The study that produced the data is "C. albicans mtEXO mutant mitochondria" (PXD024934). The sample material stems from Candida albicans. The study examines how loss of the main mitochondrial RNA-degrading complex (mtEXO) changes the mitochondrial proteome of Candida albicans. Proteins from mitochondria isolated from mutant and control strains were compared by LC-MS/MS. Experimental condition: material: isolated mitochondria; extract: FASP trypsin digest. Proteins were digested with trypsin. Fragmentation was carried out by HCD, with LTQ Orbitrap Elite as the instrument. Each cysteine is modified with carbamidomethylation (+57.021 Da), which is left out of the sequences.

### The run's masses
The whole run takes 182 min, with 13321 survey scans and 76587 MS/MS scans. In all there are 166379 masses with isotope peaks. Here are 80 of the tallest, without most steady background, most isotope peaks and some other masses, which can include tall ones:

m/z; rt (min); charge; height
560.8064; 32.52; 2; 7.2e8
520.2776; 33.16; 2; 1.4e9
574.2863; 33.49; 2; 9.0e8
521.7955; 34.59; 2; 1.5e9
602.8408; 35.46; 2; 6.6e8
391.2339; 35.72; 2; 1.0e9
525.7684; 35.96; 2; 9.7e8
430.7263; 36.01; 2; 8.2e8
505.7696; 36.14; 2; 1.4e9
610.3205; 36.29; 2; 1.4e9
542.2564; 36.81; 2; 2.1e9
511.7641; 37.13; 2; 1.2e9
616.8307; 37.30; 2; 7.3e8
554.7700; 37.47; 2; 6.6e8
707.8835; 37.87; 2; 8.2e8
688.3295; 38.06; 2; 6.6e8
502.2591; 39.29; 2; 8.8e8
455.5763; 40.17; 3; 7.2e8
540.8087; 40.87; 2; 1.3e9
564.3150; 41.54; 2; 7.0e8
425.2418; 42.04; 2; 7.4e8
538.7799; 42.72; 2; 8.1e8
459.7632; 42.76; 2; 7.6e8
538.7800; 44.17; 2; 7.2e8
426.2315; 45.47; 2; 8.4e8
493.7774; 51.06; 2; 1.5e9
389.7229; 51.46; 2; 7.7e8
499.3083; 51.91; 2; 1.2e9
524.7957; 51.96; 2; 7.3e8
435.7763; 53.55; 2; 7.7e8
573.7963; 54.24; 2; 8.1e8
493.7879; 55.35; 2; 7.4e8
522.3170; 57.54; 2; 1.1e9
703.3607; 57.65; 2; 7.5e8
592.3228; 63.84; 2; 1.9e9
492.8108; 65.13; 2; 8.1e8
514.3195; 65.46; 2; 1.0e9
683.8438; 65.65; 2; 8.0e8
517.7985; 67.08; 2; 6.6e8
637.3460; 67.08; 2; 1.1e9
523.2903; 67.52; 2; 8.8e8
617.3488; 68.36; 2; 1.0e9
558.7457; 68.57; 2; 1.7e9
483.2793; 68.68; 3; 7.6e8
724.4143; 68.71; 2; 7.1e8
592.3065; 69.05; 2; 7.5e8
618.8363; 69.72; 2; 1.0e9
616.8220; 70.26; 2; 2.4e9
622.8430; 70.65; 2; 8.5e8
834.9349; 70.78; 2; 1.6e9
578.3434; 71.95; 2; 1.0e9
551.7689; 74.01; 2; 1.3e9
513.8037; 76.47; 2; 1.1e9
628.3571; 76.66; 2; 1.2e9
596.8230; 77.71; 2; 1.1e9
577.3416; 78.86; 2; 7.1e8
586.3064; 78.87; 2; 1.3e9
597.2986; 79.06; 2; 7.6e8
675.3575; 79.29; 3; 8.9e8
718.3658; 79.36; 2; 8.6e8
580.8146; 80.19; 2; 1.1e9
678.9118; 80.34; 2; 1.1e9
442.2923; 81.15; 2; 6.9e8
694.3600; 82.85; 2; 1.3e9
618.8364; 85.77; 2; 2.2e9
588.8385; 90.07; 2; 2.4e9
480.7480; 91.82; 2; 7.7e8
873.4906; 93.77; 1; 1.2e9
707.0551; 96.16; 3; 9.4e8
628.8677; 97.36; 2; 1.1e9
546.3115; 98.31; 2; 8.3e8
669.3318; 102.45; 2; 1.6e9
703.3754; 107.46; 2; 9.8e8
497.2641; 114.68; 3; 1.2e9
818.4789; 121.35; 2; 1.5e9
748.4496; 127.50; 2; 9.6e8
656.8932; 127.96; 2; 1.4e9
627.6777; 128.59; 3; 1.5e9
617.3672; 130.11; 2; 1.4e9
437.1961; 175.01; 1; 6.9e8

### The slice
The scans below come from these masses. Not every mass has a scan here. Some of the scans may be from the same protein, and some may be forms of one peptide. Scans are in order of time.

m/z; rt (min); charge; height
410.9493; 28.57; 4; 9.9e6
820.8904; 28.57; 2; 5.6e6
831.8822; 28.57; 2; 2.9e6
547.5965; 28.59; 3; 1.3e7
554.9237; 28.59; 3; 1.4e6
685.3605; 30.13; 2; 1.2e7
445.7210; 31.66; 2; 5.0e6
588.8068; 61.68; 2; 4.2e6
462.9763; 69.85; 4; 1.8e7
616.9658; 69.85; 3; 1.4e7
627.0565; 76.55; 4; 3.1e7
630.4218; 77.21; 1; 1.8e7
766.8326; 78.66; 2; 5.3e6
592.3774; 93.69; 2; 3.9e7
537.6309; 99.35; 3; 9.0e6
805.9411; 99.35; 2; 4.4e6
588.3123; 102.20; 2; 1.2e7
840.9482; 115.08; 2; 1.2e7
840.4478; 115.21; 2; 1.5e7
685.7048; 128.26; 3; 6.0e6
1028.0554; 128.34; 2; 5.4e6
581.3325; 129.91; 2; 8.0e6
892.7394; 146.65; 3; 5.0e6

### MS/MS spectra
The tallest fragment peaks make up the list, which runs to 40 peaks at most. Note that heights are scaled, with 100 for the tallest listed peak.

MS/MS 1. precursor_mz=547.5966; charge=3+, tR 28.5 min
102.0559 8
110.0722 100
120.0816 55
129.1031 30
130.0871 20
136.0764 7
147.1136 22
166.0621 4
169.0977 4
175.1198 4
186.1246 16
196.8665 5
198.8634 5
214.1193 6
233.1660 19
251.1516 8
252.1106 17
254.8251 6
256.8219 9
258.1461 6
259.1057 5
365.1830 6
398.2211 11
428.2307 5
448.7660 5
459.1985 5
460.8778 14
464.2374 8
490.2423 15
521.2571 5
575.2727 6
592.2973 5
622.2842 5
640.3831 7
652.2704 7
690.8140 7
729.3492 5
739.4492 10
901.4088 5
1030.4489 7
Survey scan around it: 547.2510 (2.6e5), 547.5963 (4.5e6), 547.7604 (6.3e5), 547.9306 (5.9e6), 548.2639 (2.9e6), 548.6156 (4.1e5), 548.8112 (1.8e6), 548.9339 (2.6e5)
Candidate sequences:
#1 FLHNVEGDHQSTEK, almost certain, 99%
Protein: PhoD-like phosphatase domain-containing protein (CAALFM_C504950CA, A0A1D8PP33)
Assignments: [(147.1136, "y1"), (464.2374, "y4"), (592.2973, "y5"), (729.3492, "y6"), (365.1830, "y6(2+)"), (901.4088, "y8"), (1030.4489, "y9"), (622.2842, "y11(2+)"), (690.8140, "y12(2+)"), (460.8778, "y12(3+)"), (398.2211, "b3"), (129.1031, "y1-18"), (130.0871, "y1-17"), (258.1461, "y2-18"), (575.2727, "y5-17"), (233.1660, "a2"), (186.1246, "internal-NV-28"), (214.1193, "internal-NV"), (251.1516, "internal-LH"), (252.1106, "internal-HN"), (102.0559, "imm(E)"), (110.0722, "imm(H)"), (120.0816, "imm(F)")]

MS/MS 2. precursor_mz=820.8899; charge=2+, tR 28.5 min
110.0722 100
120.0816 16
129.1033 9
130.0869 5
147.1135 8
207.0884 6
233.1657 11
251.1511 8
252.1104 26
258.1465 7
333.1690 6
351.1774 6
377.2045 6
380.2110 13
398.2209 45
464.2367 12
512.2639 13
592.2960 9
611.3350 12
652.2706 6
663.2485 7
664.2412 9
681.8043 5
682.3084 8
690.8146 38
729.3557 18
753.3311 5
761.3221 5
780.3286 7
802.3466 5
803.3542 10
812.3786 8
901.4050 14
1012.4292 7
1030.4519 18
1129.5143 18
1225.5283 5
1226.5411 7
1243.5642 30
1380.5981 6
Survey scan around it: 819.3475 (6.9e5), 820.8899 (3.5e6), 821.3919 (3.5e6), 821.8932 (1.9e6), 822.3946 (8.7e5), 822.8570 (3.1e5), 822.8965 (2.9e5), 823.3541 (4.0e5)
The same neutral mass as scan 1, at another charge and at about the same time. The peaks in common include that scan's b3, y1, y4, y5, y6, y8, y9 and y12(2+).
Candidate sequences:
#1 FLHNVEGDHQSTEK, almost certain, 99%
Protein: PhoD-like phosphatase domain-containing protein (CAALFM_C504950CA, A0A1D8PP33)
Assignments: [(147.1135, "y1"), (377.2045, "y3"), (464.2367, "y4"), (592.2960, "y5"), (729.3557, "y6"), (901.4050, "y8"), (1030.4519, "y9"), (1129.5143, "y10"), (1243.5642, "y11"), (690.8146, "y12(2+)"), (398.2209, "b3"), (512.2639, "b4"), (611.3350, "b5"), (129.1033, "y1-18"), (130.0869, "y1-17"), (258.1465, "y2-18"), (1012.4292, "y9-18"), (1226.5411, "y11-17"), (681.8043, "y12-18(2+)"), (380.2110, "b3-18"), (233.1657, "a2"), (812.3786, "parent-17(2+)"), (251.1511, "internal-LH"), (252.1104, "internal-HN"), (351.1774, "internal-HNV"), (110.0722, "imm(H)"), (120.0816, "imm(F)"), (682.3084, "y12-18(2+) iso1")]

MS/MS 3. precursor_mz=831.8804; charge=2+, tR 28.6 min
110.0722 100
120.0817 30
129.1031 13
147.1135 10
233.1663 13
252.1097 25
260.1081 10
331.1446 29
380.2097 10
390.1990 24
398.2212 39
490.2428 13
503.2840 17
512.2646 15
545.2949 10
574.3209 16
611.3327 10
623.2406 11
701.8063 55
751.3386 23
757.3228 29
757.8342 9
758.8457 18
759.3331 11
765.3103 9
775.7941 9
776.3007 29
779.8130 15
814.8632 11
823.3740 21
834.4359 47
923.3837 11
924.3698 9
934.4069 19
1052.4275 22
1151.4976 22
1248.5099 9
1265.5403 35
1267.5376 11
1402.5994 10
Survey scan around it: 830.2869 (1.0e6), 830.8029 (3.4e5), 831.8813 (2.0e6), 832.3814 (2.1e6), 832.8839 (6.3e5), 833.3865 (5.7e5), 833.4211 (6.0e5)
Against scan 1, this peptide measures about 21.98 Da heavier. The peaks in common include that scan's b3 and y1. Shifted by that mass, divided by the ion's charge: that scan's y8 to 923.3837, y9 to 1052.4275, y12(2+) to 701.8063.
Candidate sequences:
#1 FLHNVEGDHQSTEK, carrying a sodium ion in place of a proton (+21.982 Da) at an undetermined site, highly likely, 90%
Protein: PhoD-like phosphatase domain-containing protein (CAALFM_C504950CA, A0A1D8PP33)
Assignments: [(147.1135, "y1"), (923.3837, "y8"), (1052.4275, "y9"), (1151.4976, "y10"), (1265.5403, "y11"), (1402.5994, "y12"), (701.8063, "y12(2+)"), (398.2212, "b3"), (512.2646, "b4"), (611.3327, "b5"), (934.4069, "b8"), (129.1031, "y1-18"), (1248.5099, "y11-17"), (380.2097, "b3-18"), (390.1990, "b7-18(2+)"), (233.1663, "a2"), (823.3740, "parent-17(2+)"), (252.1097, "internal-HN"), (110.0722, "imm(H)"), (120.0817, "imm(F)")]

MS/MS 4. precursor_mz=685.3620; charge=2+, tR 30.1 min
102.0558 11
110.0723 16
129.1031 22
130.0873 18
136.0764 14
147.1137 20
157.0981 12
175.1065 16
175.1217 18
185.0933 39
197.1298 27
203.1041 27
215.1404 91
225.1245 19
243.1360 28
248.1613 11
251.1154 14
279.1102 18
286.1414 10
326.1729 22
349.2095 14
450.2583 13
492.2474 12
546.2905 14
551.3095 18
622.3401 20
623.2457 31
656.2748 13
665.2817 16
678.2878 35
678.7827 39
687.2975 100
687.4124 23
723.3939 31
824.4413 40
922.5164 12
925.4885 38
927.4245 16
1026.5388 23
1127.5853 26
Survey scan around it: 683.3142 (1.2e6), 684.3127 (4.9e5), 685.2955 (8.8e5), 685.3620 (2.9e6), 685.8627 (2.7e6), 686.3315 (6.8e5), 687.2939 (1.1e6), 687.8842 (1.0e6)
Candidate sequences:
#1 ELTTTTTATTTTK, almost certain, 99%
Protein: PhoD-like phosphatase domain-containing protein (CAALFM_C504950CA, A0A1D8PP33)
Assignments: [(147.1137, "y1"), (248.1613, "y2"), (349.2095, "y3"), (450.2583, "y4"), (551.3095, "y5"), (622.3401, "y6"), (723.3939, "y7"), (824.4413, "y8"), (925.4885, "y9"), (1026.5388, "y10"), (1127.5853, "y11"), (243.1360, "b2"), (129.1031, "y1-18"), (130.0873, "y1-17"), (225.1245, "b2-18"), (326.1729, "b3-18"), (102.0558, "a1"), (215.1404, "a2"), (185.0933, "internal-TT-18"), (203.1041, "internal-TT")]

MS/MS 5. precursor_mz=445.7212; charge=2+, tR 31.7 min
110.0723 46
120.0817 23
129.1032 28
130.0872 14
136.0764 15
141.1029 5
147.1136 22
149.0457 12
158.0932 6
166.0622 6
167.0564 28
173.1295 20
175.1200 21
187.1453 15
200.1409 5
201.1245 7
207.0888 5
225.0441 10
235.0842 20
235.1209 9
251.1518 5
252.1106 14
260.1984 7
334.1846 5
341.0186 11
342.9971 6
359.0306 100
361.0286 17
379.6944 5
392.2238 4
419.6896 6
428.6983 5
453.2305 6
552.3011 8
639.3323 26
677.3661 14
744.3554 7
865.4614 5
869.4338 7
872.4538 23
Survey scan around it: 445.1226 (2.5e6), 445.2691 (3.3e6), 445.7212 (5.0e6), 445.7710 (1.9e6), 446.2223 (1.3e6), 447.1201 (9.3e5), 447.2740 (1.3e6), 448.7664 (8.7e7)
Candidate sequences:
#1 NHSVFMR, almost certain, 98%
Protein: PhoD-like phosphatase domain-containing protein (CAALFM_C504950CA, A0A1D8PP33)
Assignments: [(175.1200, "y1"), (453.2305, "y3"), (552.3011, "y4"), (639.3323, "y5"), (252.1106, "b2"), (158.0932, "y1-17"), (379.6944, "y6-18(2+)"), (235.0842, "b2-17"), (110.0723, "imm(H)"), (120.0817, "imm(F)")]

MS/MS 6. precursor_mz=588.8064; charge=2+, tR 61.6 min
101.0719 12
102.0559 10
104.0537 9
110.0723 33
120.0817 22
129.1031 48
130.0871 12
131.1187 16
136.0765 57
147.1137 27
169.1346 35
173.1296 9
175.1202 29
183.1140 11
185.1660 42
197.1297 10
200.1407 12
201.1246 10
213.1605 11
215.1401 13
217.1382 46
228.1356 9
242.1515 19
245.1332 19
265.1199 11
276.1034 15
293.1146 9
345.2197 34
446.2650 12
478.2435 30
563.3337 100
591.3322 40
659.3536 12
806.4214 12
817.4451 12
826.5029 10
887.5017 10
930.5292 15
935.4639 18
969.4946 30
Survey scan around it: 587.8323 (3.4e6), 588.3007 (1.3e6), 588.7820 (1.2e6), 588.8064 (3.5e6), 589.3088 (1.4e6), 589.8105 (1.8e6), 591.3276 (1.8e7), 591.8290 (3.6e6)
Candidate sequences:
#1 LQEFGAAN[+0.9840]GIR, more likely than not, 80%
#2 none of these, less likely, 20%
Protein: PhoD-like phosphatase domain-containing protein (CAALFM_C504950CA, A0A1D8PP33), if the peptide is right
Assignments: [(175.1202, "y1"), (659.3536, "y7"), (806.4214, "y8"), (935.4639, "y9"), (242.1515, "b2"), (101.0719, "imm(Q)"), (102.0559, "imm(E)"), (120.0817, "imm(F)")]

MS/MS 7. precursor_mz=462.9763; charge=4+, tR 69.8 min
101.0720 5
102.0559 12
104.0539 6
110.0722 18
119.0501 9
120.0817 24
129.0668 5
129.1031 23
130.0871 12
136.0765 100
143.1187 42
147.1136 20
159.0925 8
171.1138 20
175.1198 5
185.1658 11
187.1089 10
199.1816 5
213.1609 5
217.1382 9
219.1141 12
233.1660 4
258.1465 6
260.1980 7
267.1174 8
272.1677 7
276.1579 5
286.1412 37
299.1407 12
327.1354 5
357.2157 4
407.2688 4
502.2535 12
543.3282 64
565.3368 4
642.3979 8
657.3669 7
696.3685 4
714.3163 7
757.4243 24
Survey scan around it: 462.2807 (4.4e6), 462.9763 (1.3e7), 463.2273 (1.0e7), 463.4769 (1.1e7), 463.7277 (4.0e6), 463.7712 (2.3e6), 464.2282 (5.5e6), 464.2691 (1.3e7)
Candidate sequences:
#1 YYMLFQHHINPEEK, highly likely, 90%
Protein: PhoD-like phosphatase domain-containing protein (CAALFM_C504950CA, A0A1D8PP33)
Assignments: [(147.1136, "y1"), (276.1579, "y2"), (502.2535, "y4"), (327.1354, "b2"), (129.1031, "y1-18"), (130.0871, "y1-17"), (258.1465, "y2-18"), (299.1407, "a2"), (101.0720, "imm(Q)"), (102.0559, "imm(E)"), (104.0539, "imm(M)"), (110.0722, "imm(H)"), (120.0817, "imm(F)"), (136.0765, "imm(Y)")]

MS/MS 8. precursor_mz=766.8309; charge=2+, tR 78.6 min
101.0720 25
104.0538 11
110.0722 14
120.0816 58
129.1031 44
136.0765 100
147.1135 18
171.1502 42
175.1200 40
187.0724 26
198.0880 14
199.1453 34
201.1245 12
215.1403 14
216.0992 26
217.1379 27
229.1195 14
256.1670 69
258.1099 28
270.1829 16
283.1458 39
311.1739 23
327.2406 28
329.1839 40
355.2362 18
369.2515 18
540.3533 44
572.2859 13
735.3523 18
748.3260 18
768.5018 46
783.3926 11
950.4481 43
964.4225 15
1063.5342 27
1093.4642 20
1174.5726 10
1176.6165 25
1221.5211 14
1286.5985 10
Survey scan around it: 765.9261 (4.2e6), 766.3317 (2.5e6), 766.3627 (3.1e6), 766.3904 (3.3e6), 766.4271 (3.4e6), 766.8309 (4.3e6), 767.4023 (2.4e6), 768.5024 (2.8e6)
Candidate sequences:
#1 FYQENDYSFYR picked at isotope +1, highly likely, 95%
Protein: PhoD-like phosphatase domain-containing protein (CAALFM_C504950CA, A0A1D8PP33)
Assignments: [(175.1200, "y1"), (572.2859, "y4"), (735.3523, "y5"), (964.4225, "y7"), (1093.4642, "y8"), (1221.5211, "y9"), (283.1458, "a2"), (101.0720, "imm(Q)"), (120.0816, "imm(F)"), (136.0765, "imm(Y)")]

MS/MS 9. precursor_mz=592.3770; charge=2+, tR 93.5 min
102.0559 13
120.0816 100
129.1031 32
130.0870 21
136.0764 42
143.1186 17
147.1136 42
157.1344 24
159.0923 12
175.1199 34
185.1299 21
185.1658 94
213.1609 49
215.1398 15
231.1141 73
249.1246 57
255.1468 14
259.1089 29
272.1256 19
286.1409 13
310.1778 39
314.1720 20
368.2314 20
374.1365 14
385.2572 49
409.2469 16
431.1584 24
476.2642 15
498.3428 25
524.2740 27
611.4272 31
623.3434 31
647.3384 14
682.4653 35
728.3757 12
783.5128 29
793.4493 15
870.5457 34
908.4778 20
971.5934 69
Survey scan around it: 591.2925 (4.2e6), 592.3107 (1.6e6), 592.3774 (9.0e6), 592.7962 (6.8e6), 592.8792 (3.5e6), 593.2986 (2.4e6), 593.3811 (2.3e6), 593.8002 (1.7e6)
Candidate sequences:
#1 VLTSTALIPIR, almost certain, 99%
Protein: PhoD-like phosphatase domain-containing protein (CAALFM_C504950CA, A0A1D8PP33)
Assignments: [(175.1199, "y1"), (385.2572, "y3"), (498.3428, "y4"), (611.4272, "y5"), (682.4653, "y6"), (783.5128, "y7"), (870.5457, "y8"), (971.5934, "y9"), (213.1609, "b2"), (368.2314, "y3-17"), (185.1658, "a2")]

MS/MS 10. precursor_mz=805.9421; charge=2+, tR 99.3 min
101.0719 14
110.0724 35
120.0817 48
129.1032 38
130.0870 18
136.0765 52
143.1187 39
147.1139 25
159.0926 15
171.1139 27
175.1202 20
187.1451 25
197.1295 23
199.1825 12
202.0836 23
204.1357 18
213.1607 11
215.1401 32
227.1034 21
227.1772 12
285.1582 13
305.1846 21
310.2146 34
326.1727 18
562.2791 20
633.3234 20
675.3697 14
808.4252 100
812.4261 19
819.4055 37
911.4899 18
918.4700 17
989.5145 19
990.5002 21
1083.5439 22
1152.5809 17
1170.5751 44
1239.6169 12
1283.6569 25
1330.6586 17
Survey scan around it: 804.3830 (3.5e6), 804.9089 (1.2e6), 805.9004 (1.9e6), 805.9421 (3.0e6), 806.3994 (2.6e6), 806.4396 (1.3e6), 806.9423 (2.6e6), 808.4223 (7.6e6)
Candidate sequences:
#1 ITILSGDVHLGCIGR, almost certain, 99%
Protein: PhoD-like phosphatase domain-containing protein (CAALFM_C504950CA, A0A1D8PP33)
Assignments: [(175.1202, "y1"), (562.2791, "y5"), (675.3697, "y6"), (812.4261, "y7"), (911.4899, "y8"), (1083.5439, "y10"), (1170.5751, "y11"), (1283.6569, "y12"), (215.1401, "b2"), (633.3234, "y12-18(2+)"), (197.1295, "b2-18"), (310.2146, "b3-18"), (187.1451, "a2"), (110.0724, "imm(H)")]

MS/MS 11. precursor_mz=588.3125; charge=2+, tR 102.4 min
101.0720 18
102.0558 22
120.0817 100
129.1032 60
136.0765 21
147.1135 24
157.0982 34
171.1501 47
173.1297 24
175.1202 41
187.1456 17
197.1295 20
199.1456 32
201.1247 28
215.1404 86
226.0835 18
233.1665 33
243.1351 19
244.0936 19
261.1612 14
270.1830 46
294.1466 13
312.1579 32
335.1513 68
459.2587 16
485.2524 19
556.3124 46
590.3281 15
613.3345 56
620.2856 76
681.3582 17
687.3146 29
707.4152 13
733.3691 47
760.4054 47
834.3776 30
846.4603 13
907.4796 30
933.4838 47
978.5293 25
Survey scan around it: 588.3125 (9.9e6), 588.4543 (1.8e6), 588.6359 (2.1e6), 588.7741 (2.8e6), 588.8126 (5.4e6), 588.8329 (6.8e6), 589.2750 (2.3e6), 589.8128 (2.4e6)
Candidate sequences:
#1 EISLLGLDCR, almost certain, 99%
Protein: PhoD-like phosphatase domain-containing protein (CAALFM_C504950CA, A0A1D8PP33)
Assignments: [(175.1202, "y1"), (335.1513, "y2"), (620.2856, "y5"), (733.3691, "y6"), (846.4603, "y7"), (933.4838, "y8"), (243.1351, "b2"), (312.1579, "b3-18"), (102.0558, "a1"), (215.1404, "a2")]

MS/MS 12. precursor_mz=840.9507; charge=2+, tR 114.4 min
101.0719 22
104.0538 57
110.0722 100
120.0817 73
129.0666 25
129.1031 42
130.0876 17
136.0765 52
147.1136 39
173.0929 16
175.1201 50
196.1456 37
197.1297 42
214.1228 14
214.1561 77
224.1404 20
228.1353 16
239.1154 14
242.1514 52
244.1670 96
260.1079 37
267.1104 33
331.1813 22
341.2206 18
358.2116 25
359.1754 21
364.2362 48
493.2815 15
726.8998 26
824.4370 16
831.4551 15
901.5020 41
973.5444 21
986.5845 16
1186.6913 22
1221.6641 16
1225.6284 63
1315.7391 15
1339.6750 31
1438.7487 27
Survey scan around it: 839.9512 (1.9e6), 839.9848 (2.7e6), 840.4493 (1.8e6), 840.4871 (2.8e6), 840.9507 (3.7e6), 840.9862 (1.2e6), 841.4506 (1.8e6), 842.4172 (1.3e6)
Candidate sequences:
#1 QIVNPSTYNIIFDR picked at isotope +1, more likely than not, 65%
#2 none of these, less likely, 35%
Protein: PhoD-like phosphatase domain-containing protein (CAALFM_C504950CA, A0A1D8PP33), if the peptide is right
Assignments: [(175.1201, "y1"), (1225.6284, "y10"), (1339.6750, "y11"), (1438.7487, "y12"), (242.1514, "b2"), (341.2206, "b3"), (224.1404, "b2-18"), (101.0719, "a1"), (214.1561, "a2"), (120.0817, "imm(F)"), (136.0765, "imm(Y)")]

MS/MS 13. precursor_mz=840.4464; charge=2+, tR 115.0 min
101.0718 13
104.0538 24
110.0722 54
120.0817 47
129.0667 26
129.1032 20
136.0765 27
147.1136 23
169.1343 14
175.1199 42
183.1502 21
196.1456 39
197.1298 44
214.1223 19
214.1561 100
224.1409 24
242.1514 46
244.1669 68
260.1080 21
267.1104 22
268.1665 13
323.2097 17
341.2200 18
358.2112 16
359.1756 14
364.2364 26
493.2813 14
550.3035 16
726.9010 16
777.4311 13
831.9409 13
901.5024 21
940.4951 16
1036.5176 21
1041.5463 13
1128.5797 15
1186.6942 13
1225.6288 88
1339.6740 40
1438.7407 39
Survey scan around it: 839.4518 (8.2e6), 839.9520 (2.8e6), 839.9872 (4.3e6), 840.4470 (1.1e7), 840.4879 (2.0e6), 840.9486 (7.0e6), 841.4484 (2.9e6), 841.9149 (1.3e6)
Candidate sequences:
#1 QIVNPSTYNIIFDR, almost certain, 99%
Protein: PhoD-like phosphatase domain-containing protein (CAALFM_C504950CA, A0A1D8PP33)
Assignments: [(175.1199, "y1"), (550.3035, "y4"), (777.4311, "y6"), (940.4951, "y7"), (1041.5463, "y8"), (1128.5797, "y9"), (1225.6288, "y10"), (1339.6740, "y11"), (1438.7407, "y12"), (242.1514, "b2"), (341.2200, "b3"), (224.1409, "b2-18"), (323.2097, "b3-18"), (101.0718, "a1"), (214.1561, "a2"), (831.9409, "parent-17(2+)"), (214.1223, "internal-VN"), (120.0817, "imm(F)"), (136.0765, "imm(Y)")]
Apparently also in the isolation window: LLHESLMLVTALNPK/2 at m/z 839.99, with y1 147.1136, y2 244.1669, y3 358.2112, b3 364.2364, b4 493.2813, y11 1186.6942

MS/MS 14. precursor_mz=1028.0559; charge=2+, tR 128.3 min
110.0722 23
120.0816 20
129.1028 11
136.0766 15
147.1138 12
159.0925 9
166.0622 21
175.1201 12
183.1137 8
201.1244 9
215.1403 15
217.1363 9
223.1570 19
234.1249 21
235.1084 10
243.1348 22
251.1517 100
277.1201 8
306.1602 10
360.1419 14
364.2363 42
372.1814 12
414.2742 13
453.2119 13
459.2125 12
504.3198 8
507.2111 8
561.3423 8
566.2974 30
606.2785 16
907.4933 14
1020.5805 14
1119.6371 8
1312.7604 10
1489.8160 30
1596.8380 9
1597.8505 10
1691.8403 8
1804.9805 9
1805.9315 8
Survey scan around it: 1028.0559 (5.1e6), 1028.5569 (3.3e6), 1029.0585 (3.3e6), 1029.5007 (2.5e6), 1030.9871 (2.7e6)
Candidate sequences:
#1 LHLSDPSWVLGSTTGPFIK, almost certain, 99%
Protein: PhoD-like phosphatase domain-containing protein (CAALFM_C504950CA, A0A1D8PP33)
Assignments: [(147.1138, "y1"), (504.3198, "y4"), (561.3423, "y5"), (907.4933, "y9"), (1020.5805, "y10"), (1119.6371, "y11"), (1489.8160, "y14"), (251.1517, "b2"), (364.2363, "b3"), (566.2974, "b5"), (129.1028, "y1-18"), (223.1570, "a2"), (183.1137, "internal-LS-18"), (201.1244, "internal-LS"), (453.2119, "internal-HLSD"), (110.0722, "imm(H)"), (120.0816, "imm(F)"), (159.0925, "imm(W)")]

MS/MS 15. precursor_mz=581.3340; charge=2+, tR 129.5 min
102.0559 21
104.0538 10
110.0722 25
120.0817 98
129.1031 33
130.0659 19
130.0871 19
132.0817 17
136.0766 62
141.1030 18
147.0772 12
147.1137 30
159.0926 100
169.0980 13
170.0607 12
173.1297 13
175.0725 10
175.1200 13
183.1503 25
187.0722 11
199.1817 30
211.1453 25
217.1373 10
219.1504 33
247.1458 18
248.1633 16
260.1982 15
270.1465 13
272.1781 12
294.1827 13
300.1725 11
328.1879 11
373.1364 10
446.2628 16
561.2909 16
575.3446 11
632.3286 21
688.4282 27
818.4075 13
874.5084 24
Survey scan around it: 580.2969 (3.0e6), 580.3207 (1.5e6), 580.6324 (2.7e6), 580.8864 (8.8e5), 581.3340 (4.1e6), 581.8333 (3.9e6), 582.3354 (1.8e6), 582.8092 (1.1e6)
Candidate sequences:
#1 SSLWLDVLTK, almost certain, 99%
Protein: PhoD-like phosphatase domain-containing protein (CAALFM_C504950CA, A0A1D8PP33)
Assignments: [(147.1137, "y1"), (248.1633, "y2"), (575.3446, "y5"), (688.4282, "y6"), (874.5084, "y7"), (175.0725, "b2"), (129.1031, "y1-18"), (130.0871, "y1-17"), (270.1465, "b3-18"), (147.0772, "a2"), (328.1879, "internal-LDV"), (159.0926, "imm(W)")]

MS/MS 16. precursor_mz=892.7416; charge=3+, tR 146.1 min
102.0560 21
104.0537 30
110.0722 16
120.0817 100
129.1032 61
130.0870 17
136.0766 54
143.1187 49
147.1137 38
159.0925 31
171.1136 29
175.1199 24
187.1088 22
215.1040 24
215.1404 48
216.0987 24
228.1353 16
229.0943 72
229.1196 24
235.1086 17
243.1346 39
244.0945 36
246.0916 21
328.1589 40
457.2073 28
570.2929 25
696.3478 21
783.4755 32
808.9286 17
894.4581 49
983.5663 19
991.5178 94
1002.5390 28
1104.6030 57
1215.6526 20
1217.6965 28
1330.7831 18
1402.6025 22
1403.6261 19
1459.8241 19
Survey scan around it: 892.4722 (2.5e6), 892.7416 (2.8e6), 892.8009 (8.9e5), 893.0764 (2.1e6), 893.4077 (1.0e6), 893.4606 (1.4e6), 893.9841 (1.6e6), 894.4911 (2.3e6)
Candidate sequences:
#1 GLVNEFDGDVEVLDDLNDHWCSK, about even, 60%
#2 none of these, about even, 40%
Protein: PhoD-like phosphatase domain-containing protein (CAALFM_C504950CA, A0A1D8PP33), if the peptide is right
Assignments: [(147.1137, "y1"), (1402.6025, "y11"), (171.1136, "b2"), (129.1032, "y1-18"), (130.0870, "y1-17"), (143.1187, "a2"), (102.0560, "imm(E)"), (110.0722, "imm(H)"), (120.0817, "imm(F)"), (159.0925, "imm(W)")]

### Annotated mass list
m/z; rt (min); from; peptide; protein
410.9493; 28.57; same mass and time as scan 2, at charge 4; FLHNVEGDHQSTEK; PhoD-like phosphatase domain-containing protein (A0A1D8PP33)
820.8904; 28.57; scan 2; FLHNVEGDHQSTEK; PhoD-like phosphatase domain-containing protein (A0A1D8PP33)
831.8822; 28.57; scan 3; FLHNVEGDHQSTEK with a sodium ion in place of a proton (+21.982 Da); the site is not settled; PhoD-like phosphatase domain-containing protein (A0A1D8PP33)
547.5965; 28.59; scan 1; FLHNVEGDHQSTEK; PhoD-like phosphatase domain-containing protein (A0A1D8PP33)
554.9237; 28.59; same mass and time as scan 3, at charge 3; FLHNVEGDHQSTEK and a sodium ion in place of a proton (+21.982 Da), position not fixed by the fragments; PhoD-like phosphatase domain-containing protein (A0A1D8PP33)
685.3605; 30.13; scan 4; ELTTTTTATTTTK; PhoD-like phosphatase domain-containing protein (A0A1D8PP33)
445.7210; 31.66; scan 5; NHSVFMR; PhoD-like phosphatase domain-containing protein (A0A1D8PP33)
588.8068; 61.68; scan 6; LQEFGAAN[+0.9840]GIR (uncertain); PhoD-like phosphatase domain-containing protein (A0A1D8PP33), if the peptide is right
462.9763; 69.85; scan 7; YYMLFQHHINPEEK; PhoD-like phosphatase domain-containing protein (A0A1D8PP33)
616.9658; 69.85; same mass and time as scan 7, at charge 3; YYMLFQHHINPEEK; PhoD-like phosphatase domain-containing protein (A0A1D8PP33)
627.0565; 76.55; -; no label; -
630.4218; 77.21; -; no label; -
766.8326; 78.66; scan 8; FYQENDYSFYR picked at isotope +1; PhoD-like phosphatase domain-containing protein (A0A1D8PP33)
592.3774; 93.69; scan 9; VLTSTALIPIR; PhoD-like phosphatase domain-containing protein (A0A1D8PP33)
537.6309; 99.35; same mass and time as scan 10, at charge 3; ITILSGDVHLGCIGR; PhoD-like phosphatase domain-containing protein (A0A1D8PP33)
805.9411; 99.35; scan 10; ITILSGDVHLGCIGR; PhoD-like phosphatase domain-containing protein (A0A1D8PP33)
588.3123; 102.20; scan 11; EISLLGLDCR; PhoD-like phosphatase domain-containing protein (A0A1D8PP33)
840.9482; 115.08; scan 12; QIVNPSTYNIIFDR picked at isotope +1 (uncertain); PhoD-like phosphatase domain-containing protein (A0A1D8PP33), if the peptide is right
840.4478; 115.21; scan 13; QIVNPSTYNIIFDR; PhoD-like phosphatase domain-containing protein (A0A1D8PP33)
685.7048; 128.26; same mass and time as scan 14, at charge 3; LHLSDPSWVLGSTTGPFIK; PhoD-like phosphatase domain-containing protein (A0A1D8PP33)
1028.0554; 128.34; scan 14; LHLSDPSWVLGSTTGPFIK; PhoD-like phosphatase domain-containing protein (A0A1D8PP33)
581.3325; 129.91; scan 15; SSLWLDVLTK; PhoD-like phosphatase domain-containing protein (A0A1D8PP33)
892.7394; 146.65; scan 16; GLVNEFDGDVEVLDDLNDHWCSK (uncertain); PhoD-like phosphatase domain-containing protein (A0A1D8PP33), if the peptide is right

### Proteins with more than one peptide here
- Scans 1, 2, 3, 4, 5, 7, 8, 9, 10, 11, 13, 14 and 15: 11 peptides of PhoD-like phosphatase domain-containing protein (CAALFM_C504950CA, A0A1D8PP33). These scans cover residues 127-137, 195-204, 331-363, 366-372, 376-385, 392-405, 409-421, 442-452, 509-523 and 539-552 of its 735 residues. Scans 6, 12 and 16 may belong here too.